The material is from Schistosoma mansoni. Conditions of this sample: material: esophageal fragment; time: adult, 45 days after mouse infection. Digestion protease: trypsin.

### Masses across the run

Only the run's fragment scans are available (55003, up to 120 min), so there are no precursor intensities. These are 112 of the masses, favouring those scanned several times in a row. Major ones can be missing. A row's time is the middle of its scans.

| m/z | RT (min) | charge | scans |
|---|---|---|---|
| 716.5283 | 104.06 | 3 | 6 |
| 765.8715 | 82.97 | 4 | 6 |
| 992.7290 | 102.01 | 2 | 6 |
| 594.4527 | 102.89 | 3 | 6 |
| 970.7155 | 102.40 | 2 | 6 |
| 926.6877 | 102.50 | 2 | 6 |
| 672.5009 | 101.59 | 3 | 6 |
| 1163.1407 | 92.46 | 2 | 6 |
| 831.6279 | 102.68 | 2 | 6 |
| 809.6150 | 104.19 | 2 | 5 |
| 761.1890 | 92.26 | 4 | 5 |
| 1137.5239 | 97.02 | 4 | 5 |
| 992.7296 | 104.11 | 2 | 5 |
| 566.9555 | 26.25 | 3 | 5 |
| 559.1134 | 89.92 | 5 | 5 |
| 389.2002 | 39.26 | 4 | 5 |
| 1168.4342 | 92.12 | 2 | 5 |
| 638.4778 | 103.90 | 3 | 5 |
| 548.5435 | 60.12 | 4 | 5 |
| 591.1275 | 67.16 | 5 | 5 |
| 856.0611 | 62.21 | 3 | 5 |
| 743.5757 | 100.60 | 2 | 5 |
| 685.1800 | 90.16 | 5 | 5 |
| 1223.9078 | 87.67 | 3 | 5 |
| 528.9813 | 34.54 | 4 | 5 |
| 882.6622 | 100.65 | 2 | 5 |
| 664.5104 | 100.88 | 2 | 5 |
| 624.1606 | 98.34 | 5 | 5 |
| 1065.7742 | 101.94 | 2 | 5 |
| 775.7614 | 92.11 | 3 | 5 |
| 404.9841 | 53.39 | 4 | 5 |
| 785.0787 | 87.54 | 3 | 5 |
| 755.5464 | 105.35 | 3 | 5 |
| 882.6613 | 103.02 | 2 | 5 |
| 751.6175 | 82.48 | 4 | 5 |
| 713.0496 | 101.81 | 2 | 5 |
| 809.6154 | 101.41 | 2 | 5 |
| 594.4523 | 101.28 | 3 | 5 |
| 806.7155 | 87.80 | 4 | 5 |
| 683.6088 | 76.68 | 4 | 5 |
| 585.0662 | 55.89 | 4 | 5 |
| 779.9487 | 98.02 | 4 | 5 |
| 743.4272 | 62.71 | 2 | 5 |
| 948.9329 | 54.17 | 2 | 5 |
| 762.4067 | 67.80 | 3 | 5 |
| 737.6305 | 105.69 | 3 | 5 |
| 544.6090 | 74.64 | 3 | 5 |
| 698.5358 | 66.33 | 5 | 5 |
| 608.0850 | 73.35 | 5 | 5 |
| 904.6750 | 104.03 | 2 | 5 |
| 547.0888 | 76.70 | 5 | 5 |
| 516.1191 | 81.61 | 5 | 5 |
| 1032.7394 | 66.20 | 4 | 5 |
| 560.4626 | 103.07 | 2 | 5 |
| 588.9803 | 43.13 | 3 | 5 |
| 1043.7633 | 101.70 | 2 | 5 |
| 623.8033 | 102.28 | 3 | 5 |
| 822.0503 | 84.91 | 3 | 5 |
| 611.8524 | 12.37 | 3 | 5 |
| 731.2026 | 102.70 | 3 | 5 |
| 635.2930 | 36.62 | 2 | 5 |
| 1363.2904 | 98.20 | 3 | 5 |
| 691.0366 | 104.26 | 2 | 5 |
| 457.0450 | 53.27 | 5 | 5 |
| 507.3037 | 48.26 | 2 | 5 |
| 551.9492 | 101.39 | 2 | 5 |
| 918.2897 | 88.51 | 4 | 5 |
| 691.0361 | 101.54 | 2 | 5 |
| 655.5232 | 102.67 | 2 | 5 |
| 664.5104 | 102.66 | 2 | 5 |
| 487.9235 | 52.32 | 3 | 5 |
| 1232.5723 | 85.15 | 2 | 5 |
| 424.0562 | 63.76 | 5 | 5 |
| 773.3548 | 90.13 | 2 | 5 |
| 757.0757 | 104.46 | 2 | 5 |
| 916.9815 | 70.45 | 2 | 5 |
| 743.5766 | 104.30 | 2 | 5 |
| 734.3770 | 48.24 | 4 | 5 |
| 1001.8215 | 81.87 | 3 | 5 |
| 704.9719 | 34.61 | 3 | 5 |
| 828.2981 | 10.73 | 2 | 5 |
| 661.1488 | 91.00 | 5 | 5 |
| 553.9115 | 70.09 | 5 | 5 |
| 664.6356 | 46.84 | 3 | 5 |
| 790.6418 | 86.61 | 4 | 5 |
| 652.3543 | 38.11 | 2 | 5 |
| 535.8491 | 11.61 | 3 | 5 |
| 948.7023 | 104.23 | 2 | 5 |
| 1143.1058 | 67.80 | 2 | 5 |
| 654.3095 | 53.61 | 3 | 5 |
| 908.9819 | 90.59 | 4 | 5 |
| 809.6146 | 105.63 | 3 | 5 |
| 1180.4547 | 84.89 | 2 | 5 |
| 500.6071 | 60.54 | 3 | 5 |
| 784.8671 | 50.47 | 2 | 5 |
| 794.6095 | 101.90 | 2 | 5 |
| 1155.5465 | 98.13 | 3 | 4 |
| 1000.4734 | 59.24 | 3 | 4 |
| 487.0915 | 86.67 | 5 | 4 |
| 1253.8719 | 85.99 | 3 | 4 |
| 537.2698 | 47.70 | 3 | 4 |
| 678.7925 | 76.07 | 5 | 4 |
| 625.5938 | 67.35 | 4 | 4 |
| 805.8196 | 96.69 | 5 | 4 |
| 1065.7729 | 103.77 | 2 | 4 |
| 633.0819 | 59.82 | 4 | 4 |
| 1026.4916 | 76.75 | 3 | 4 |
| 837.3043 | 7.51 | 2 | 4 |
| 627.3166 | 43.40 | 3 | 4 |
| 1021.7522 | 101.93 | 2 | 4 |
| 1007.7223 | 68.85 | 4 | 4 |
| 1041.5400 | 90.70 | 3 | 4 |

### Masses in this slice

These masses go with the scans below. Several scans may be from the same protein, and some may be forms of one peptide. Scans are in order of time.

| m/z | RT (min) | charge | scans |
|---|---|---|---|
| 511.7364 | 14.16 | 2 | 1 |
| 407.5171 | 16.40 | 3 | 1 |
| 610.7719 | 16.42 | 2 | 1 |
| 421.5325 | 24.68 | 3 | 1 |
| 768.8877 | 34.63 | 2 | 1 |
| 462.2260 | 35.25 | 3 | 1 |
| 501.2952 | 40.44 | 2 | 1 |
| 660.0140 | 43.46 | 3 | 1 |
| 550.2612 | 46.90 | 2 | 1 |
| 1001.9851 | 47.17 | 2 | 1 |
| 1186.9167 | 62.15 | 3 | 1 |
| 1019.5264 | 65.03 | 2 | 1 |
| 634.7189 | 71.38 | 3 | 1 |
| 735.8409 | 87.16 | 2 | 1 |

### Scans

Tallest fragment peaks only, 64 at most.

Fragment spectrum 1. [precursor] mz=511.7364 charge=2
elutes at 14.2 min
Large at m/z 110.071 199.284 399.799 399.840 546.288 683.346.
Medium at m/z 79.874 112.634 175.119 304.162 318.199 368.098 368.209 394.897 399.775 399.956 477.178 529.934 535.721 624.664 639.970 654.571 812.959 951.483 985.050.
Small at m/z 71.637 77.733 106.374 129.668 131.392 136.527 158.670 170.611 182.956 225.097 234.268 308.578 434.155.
Peak annotations:
- 683.346: y5
- 110.071: imm H
- 546.288: y4
- 175.119: y1
- 304.162: y2
Rank 1: DSHHLEER
Estimated probability: 99%
Competing matches: nothing close
From: cGMP-dependent protein kinase 1 (cGK1, E7BBH9)

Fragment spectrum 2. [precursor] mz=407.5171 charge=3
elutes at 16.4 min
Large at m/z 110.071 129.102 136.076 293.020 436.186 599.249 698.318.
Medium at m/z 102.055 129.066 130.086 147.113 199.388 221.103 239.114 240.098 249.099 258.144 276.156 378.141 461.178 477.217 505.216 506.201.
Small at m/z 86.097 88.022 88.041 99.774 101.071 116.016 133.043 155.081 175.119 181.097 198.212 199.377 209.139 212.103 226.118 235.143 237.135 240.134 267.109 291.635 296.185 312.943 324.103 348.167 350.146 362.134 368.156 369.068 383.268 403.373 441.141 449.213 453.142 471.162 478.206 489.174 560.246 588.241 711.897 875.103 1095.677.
Peak annotations:
- 599.249: y4
- 110.071: imm H
- 436.186: y3
- 129.102: y1-H2O
- 136.076: imm Y
- 698.318: y5
- 147.113: y1
- 239.114: b2-H2O
- 505.216: b4-H2O
- 130.086: y1-NH3
- 276.156: y2
- 102.055: imm E
- 506.201: b4-NH3
- 249.099: internal-EH-H2O
- 258.144: y2-H2O
- 240.098: b2-NH3
- 133.043: imm C(cam)
- 368.156: b3-H2O
- 453.142: internal-YC(cam)E
- 267.109: internal-EH
- 209.139: internal-HV-CO
- 237.135: internal-HV
- 101.071: a1
- 324.103: internal-YC(cam)
Rank 1: QQEHVYC(cam)EK
Estimated probability: 99%
Competing matches: nothing close
From: cGMP-dependent protein kinase 1 (cGK1, E7BBH9)

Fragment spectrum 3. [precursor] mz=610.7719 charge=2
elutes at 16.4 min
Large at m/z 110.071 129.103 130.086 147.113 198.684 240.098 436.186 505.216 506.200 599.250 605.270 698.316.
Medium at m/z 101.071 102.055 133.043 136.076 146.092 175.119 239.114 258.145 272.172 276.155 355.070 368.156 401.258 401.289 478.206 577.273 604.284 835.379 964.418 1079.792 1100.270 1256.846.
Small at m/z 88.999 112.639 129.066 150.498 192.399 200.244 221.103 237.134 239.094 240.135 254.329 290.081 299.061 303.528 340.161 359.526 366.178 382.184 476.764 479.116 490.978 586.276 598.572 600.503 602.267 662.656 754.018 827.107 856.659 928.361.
The same neutral mass as scan 2, in a different charge state and at about the same time. Shared peaks include that scan's y1, y2, y3, y4 and y5.
Peak annotations:
- 599.250: y4
- 698.316: y5
- 506.200: b4-NH3
- 436.186: y3
- 129.103: y1-H2O
- 110.071: imm H
- 130.086: y1-NH3
- 605.270: b5-NH3
- 240.098: b2-NH3
- 147.113: y1
- 505.216: b4-H2O
- 239.114: b2-H2O
- 604.284: b5-H2O
- 136.076: imm Y
- 835.379: y6
- 964.418: y7
- 368.156: b3-H2O
- 276.155: y2
- 258.145: y2-H2O
- 133.043: imm C(cam)
- 101.071: a1
- 102.055: imm E
- 928.361: b7-NH3
- 290.081: internal-C(cam)E
- 366.178: internal-EHV
- 237.134: internal-HV
Rank 1: QQEHVYC(cam)EK
Estimated probability: 99%
Competing matches: nothing close
From: cGMP-dependent protein kinase 1 (cGK1, E7BBH9)

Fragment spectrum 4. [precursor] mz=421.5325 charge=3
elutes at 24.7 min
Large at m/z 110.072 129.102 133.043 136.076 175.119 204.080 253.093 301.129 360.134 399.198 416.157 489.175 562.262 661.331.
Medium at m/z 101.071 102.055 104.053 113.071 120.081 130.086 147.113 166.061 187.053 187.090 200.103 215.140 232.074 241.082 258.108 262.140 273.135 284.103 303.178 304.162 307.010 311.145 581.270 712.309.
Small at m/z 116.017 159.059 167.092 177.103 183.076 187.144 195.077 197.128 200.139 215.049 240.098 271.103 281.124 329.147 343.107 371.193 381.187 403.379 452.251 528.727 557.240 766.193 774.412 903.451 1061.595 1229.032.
Peak annotations:
- 562.262: y4
- 110.072: imm H
- 399.198: y3
- 301.129: internal-YH
- 136.076: imm Y
- 489.175: b4
- 661.331: y5
- 204.080: a2
- 253.093: internal-HD
- 360.134: b3
- 129.102: y1-H2O
- 133.043: a1
- 416.157: internal-YHD
- 101.071: imm Q
- 102.055: imm E
- 258.108: internal-QE
- 262.140: y2
- 232.074: b2
- 147.113: y1
- 273.135: internal-YH-CO
- 130.086: y1-NH3
- 200.103: y3²⁺
- 774.412: y6
- 381.187: y3-H2O
- 329.147: internal-AQE
- 343.107: b3-NH3
- 371.193: internal-QEL
- 903.451: y7
- 240.098: internal-QE-H2O
Rank 1: C(cam)AQELVYHDK
Estimated probability: 99%
Competing matches: nothing close
From: cGMP-dependent protein kinase 1 (cGK1, E7BBH9)

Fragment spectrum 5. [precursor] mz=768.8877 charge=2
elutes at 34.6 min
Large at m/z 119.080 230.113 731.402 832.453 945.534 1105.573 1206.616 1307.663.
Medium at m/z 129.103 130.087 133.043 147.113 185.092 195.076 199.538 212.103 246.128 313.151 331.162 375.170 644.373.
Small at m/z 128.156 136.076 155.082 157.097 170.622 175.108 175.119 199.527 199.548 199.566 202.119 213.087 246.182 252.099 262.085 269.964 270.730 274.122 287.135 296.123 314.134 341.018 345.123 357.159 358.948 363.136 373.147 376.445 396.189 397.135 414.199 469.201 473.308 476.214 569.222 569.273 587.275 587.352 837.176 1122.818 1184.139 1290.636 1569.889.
Peak annotations:
- 230.113: b2
- 832.453: y8
- 1307.663: y12
- 1105.573: y10
- 1206.616: y11
- 945.534: y9
- 731.402: y7
- 331.162: b3
- 129.103: y1-H2O
- 147.113: y1
- 644.373: y6
- 130.087: y1-NH3
- 133.043: imm C(cam)
- 212.103: b2-H2O
- 313.151: b3-H2O
- 375.170: internal-TC(cam)L
- 246.128: internal-C(cam)L-CO
- 246.182: y2
- 1290.636: y12-NH3
- 213.087: b2-NH3
- 587.352: y5
- 262.085: internal-TC(cam)
- 414.199: b4-H2O
- 473.308: y4
- 357.159: internal-TC(cam)L-H2O
- 274.122: internal-C(cam)L
- 345.123: internal-TTC(cam)-H2O
- 202.119: a2
- 373.147: internal-SGNN
- 314.134: b3-NH3
- 363.136: internal-TTC(cam)
Rank 1: TQTTC(cam)LTSGNNLVK
Estimated probability: 99%
Competing matches: nothing close
From: cGMP-dependent protein kinase 1 (cGK1, E7BBH9)

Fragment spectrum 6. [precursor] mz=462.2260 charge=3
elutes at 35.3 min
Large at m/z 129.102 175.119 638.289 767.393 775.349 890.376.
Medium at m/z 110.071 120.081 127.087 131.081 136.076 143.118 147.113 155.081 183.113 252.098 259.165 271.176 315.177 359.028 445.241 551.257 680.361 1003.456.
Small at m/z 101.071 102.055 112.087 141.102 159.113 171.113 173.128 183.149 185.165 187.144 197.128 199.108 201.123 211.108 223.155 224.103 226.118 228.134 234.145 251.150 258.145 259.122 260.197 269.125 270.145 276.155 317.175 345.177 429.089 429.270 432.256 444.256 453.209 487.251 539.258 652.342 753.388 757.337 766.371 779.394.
Peak annotations:
- 175.119: y1
- 775.349: y6
- 638.289: y5
- 890.376: y7
- 120.081: imm F
- 110.071: imm H
- 551.257: y4
- 1003.456: y8
- 211.108: b2-NH3
- 539.258: b10-H2O²⁺
- 228.134: b2
- 269.125: internal-NGP
- 453.209: internal-LDHS
- 757.337: y6-H2O
- 112.087: imm R-NH3
Rank 1: LNGPLDHSNFDR
Estimated probability: 99%
Competing matches: nothing close
From: cGMP-dependent protein kinase 1 (cGK1, E7BBH9)

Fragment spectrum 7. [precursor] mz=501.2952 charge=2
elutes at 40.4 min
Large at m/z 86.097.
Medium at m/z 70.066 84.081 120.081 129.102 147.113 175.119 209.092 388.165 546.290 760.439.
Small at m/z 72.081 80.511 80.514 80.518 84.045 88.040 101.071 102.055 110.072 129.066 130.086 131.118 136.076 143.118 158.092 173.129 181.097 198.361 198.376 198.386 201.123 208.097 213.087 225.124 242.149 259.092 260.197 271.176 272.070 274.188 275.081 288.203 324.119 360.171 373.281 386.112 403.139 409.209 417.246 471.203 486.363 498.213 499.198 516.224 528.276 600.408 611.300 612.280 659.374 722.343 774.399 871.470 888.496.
Peak annotations:
- 86.097: imm L/I
- 760.439: y6
- 388.165: internal-C(cam)NI
- 147.113: y1
- 129.102: y1-H2O
- 84.081: imm K-NH3
- 871.470: y7-NH3
- 499.198: b4-NH3
- 373.281: y3
- 260.197: y2
- 130.086: y1-NH3
- 275.081: internal-C(cam)N
- 225.124: b2-NH3
- 84.045: imm Q-NH3
- 242.149: b2
- 101.071: imm Q
- 600.408: y5
- 612.280: b5-NH3
- 888.496: y7
- 516.224: b4
- 611.300: b5-H2O
- 486.363: y4
- 498.213: b4-H2O
- 403.139: internal-QC(cam)N
Rank 1: IQC(cam)NILLK
Estimated probability: 99%
Competing matches: nothing close
From: cGMP-dependent protein kinase 1 (cGK1, E7BBH9)

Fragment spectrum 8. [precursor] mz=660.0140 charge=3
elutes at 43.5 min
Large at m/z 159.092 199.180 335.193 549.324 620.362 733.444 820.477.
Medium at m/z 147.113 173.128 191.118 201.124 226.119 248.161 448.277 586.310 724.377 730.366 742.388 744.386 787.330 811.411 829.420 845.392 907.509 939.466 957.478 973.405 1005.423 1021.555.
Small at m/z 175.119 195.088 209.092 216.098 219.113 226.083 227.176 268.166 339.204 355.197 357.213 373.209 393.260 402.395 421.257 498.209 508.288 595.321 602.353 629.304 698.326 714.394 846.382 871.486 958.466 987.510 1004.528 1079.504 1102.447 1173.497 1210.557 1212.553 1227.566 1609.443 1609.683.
Peak annotations:
- 620.362: y6
- 820.477: y8
- 733.444: y7
- 335.193: y3
- 549.324: y5
- 199.180: a2
- 907.509: y9
- 742.388: b7
- 1021.555: y10
- 811.411: b8-H2O
- 448.277: y4
- 173.128: internal-SI-CO
- 147.113: y1
- 939.466: b9-H2O
- 957.478: b9
- 724.377: b7-H2O
- 248.161: y2
- 201.124: internal-SI
- 829.420: b8
- 227.176: b2
- 393.260: a4
- 421.257: b4
- 216.098: internal-SQ
- 508.288: b5
- 595.321: b6
- 373.209: internal-SIAT
- 195.088: internal-GH
- 1227.566: b12-H2O
- 602.353: y6-H2O
- 1004.528: y10-NH3
- 714.394: a7
Rank 1: LLGHSSFSQNSSIATISTK
Estimated probability: 99%
Competing matches: nothing close
From: cGMP-dependent protein kinase 1 (cGK1, E7BBH9)
Another precursor seems to contribute: GAWC(cam)DGSPQWR/2 at m/z 660.28, with y1 175.119, y4 586.310, y6 730.366, y7 845.392, y8 1005.423

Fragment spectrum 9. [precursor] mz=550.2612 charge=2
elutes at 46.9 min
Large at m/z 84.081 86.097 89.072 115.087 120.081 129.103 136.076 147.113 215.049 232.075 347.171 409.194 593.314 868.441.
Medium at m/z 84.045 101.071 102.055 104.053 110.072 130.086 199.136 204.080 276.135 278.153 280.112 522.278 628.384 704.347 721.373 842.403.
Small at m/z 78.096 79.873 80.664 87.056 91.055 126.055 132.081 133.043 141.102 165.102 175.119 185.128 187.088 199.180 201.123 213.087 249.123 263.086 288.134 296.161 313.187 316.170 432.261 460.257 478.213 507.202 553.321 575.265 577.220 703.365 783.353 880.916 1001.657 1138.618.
Peak annotations:
- 86.097: imm L/I
- 120.081: imm F
- 868.441: y7
- 129.103: y1-H2O
- 232.075: b2
- 593.314: y5
- 409.194: y3
- 347.171: internal-FQA
- 84.081: imm K-NH3
- 147.113: y1
- 278.153: y2
- 204.080: a2
- 704.347: y6-NH3
- 276.135: internal-FQ
- 522.278: y4
- 84.045: imm Q-NH3
- 721.373: y6
- 130.086: y1-NH3
- 104.053: imm M
- 101.071: imm Q
- 133.043: imm C(cam)
- 313.187: internal-QAI
- 316.170: internal-AIM
- 263.086: internal-MM
- 507.202: b4
- 460.257: internal-FQAI
- 185.128: internal-AI
Rank 1: AC(cam)FQAIMMK
Estimated probability: 99%
Competing matches: nothing close
From: cGMP-dependent protein kinase 1 (cGK1, E7BBH9)

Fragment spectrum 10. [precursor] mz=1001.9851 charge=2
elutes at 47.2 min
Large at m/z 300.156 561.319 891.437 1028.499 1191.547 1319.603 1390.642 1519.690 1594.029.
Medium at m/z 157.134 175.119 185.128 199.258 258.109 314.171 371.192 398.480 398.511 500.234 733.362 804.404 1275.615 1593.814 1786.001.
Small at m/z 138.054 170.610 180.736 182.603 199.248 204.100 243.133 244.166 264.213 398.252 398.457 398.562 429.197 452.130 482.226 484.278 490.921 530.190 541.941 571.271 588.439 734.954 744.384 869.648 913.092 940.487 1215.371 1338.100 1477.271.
Peak annotations:
- 1028.499: y9
- 1519.690: y13
- 891.437: y8
- 1390.642: y12
- 561.319: y4
- 1191.547: y10
- 300.156: b3
- 1319.603: y11
- 175.119: y1
- 804.404: y7
- 371.192: b4
- 185.128: b2
- 258.109: internal-ADA
- 733.362: y6
- 157.134: a2
- 314.171: internal-ALE
- 484.278: b5
- 429.197: internal-DALE
- 243.133: internal-LE
Rank 1: IADALEAQYHSAGDC(cam)IIR
Estimated probability: 99%
Competing matches: nothing close
From: cGMP-dependent protein kinase 1 (cGK1, E7BBH9)

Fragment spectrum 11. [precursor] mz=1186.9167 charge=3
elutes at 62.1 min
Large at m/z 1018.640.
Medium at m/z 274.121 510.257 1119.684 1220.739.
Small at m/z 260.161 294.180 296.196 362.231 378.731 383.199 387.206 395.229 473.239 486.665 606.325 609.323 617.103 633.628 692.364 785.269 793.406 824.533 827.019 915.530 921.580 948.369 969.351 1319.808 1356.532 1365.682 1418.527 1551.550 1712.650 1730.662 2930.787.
Peak annotations:
- 1018.640: y10
- 1220.739: y12
- 1119.684: y11
- 510.257: internal-PPVTD
- 1730.662: b18
- 1712.650: b18-H2O
- 824.533: y8
- 785.269: b7
- 294.180: internal-PPV
- 1319.808: y13
- 1418.527: b14
- 921.580: y9
- 969.351: b9
- 395.229: internal-PPVT
- 609.323: internal-PPVTDV
Rank 1: NDDESHSPSSSSSTPAGSPPVTDVTTPPPAAALLLR
Estimated probability: 90%
Competing matches: nothing close
From: cGMP-dependent protein kinase 1 (cGK1, E7BBH9)

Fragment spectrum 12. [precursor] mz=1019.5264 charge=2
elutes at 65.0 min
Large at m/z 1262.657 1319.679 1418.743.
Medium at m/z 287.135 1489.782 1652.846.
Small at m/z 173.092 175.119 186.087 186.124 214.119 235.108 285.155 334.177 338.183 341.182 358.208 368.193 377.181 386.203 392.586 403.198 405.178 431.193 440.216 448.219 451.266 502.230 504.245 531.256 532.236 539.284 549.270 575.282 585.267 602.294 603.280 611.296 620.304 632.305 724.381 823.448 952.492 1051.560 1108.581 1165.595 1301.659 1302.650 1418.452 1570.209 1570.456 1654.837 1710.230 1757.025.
Peak annotations:
- 1319.679: y12
- 1262.657: y11
- 1418.743: y13
- 1489.782: y14
- 1652.846: y15
- 287.135: b3
- 1165.595: y10
- 386.203: b4
- 823.448: y6
- 952.492: y7
- 173.092: b2
- 186.124: internal-NV-CO
- 603.280: b6-NH3
- 358.208: a4
- 1302.650: y12-NH3
- 377.181: internal-NVY
- 620.304: b6
- 602.294: b6-H2O
- 175.119: y1
- 549.270: b5
- 1108.581: y9
- 235.108: internal-YA
- 611.296: y4
- 724.381: y5
- 1301.659: y12-H2O
- 214.119: internal-NV
- 368.193: b4-H2O
- 186.087: internal-AN
- 531.256: b5-H2O
- 448.219: internal-ANVY
- 285.155: internal-ANV
- 451.266: y3
- 532.236: b5-NH3
- 338.183: y2
- 334.177: internal-VYA
- 1051.560: y8
- 502.230: internal-EVLC(cam)
- 440.216: internal-PGGVE
- 539.284: internal-PGGVEV
Rank 1: TANVYAVGPGGVEVLC(cam)LYR
Estimated probability: 99%
Competing matches: nothing close
From: cGMP-dependent protein kinase 1 (cGK1, E7BBH9)

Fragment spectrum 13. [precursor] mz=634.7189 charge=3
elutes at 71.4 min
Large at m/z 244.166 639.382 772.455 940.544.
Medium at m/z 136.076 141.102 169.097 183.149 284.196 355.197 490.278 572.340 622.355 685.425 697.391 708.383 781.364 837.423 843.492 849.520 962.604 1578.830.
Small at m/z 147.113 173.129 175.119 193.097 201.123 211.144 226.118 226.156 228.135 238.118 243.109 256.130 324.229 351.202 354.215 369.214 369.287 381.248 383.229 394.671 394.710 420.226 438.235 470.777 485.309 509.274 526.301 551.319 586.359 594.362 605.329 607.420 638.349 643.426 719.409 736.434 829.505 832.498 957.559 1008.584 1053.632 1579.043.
Peak annotations:
- 940.544: y9
- 772.455: y7
- 244.166: y2
- 639.382: b6
- 843.492: y8
- 572.340: y5
- 849.520: b8
- 622.355: b6-NH3
- 169.097: internal-PA
- 141.102: internal-PA-CO
- 284.196: b3
- 962.604: b9
- 183.149: internal-PL-CO
- 685.425: y6
- 355.197: y3-NH3
- 256.130: internal-PAS
- 243.109: internal-NQ
- 211.144: internal-PL
- 736.434: b7
- 201.123: internal-SL
- 238.118: internal-PAS-H2O
- 470.777: y9²⁺
- 226.118: internal-QP
- 324.229: internal-PLL
- 354.215: y3-H2O
- 173.129: internal-SL-CO
- 832.498: b8-NH3
- 719.409: b7-NH3
- 147.113: y1
- 369.214: internal-LPAS
- 485.309: y4
- 228.135: internal-IN
- 226.156: y2-H2O
- 1053.632: y10
Rank 1: LGLINQPLLPASLSLQPK
Estimated probability: 99%
Competing matches: nothing close
From: cGMP-dependent protein kinase 1 (cGK1, E7BBH9)
Another precursor seems to contribute: RFEFNSPWEAFPAFR/3 at m/z 634.31, with y1 175.119, y4 490.278, y6 708.383, b6 781.364, y7 837.423

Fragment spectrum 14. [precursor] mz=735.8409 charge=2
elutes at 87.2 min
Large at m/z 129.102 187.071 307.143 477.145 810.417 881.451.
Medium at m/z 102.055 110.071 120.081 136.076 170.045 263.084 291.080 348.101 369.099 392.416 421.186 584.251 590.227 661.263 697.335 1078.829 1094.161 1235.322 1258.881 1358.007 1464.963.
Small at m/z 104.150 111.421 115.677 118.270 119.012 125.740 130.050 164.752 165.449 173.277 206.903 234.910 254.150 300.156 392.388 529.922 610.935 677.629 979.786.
Peak annotations:
- 187.071: internal-GE
- 477.145: b4
- 129.102: y1-H2O
- 810.417: y6
- 881.451: y7
- 307.143: y2
- 697.335: y5
- 584.251: y4
- 421.186: y3
- 661.263: b6
- 590.227: b5
- 348.101: b3
- 120.081: imm F
- 102.055: imm E
- 291.080: b2
- 136.076: imm Y
- 263.084: a2
- 300.156: internal-GEL
Rank 1: C(pyrocam)FGELALLYNC(cam)K
Estimated probability: 75%
Competing matches: nothing close
From: cGMP-dependent protein kinase 1 (cGK1, E7BBH9), if the peptide is right

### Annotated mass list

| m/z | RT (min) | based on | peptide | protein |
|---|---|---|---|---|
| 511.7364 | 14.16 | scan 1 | DSHHLEER | cGK1 |
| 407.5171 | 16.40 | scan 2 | QQEHVYC(cam)EK | cGK1 |
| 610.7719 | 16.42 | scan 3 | QQEHVYC(cam)EK | cGK1 |
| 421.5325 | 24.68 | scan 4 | C(cam)AQELVYHDK | cGK1 |
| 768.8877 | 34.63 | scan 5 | TQTTC(cam)LTSGNNLVK | cGK1 |
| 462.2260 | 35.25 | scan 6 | LNGPLDHSNFDR | cGK1 |
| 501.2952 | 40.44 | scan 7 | IQC(cam)NILLK | cGK1 |
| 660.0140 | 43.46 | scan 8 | LLGHSSFSQNSSIATISTK | cGK1 |
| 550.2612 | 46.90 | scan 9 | AC(cam)FQAIMMK | cGK1 |
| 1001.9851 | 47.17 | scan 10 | IADALEAQYHSAGDC(cam)IIR | cGK1 |
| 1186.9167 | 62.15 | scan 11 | NDDESHSPSSSSSTPAGSPPVTDVTTPPPAAALLLR | cGK1 |
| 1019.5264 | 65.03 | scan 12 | TANVYAVGPGGVEVLC(cam)LYR | cGK1 |
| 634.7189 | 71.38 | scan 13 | LGLINQPLLPASLSLQPK | cGK1 |
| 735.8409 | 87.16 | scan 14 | C(pyrocam)FGELALLYNC(cam)K (uncertain) | cGK1, if the peptide is right |

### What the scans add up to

- Scans 1, 2, 3, 4, 5, 6, 7, 8, 9, 10, 11, 12 and 13: 12 peptides of cGMP-dependent protein kinase 1 (cGK1, E7BBH9). These scans cover residues 25-38, 337-372, 384-393, 502-510, 540-557, 613-631, 656-674, 695-720, 764-772, 814-821 and 1004-1015 of its 1034 residues. Scan 14 may belong here too.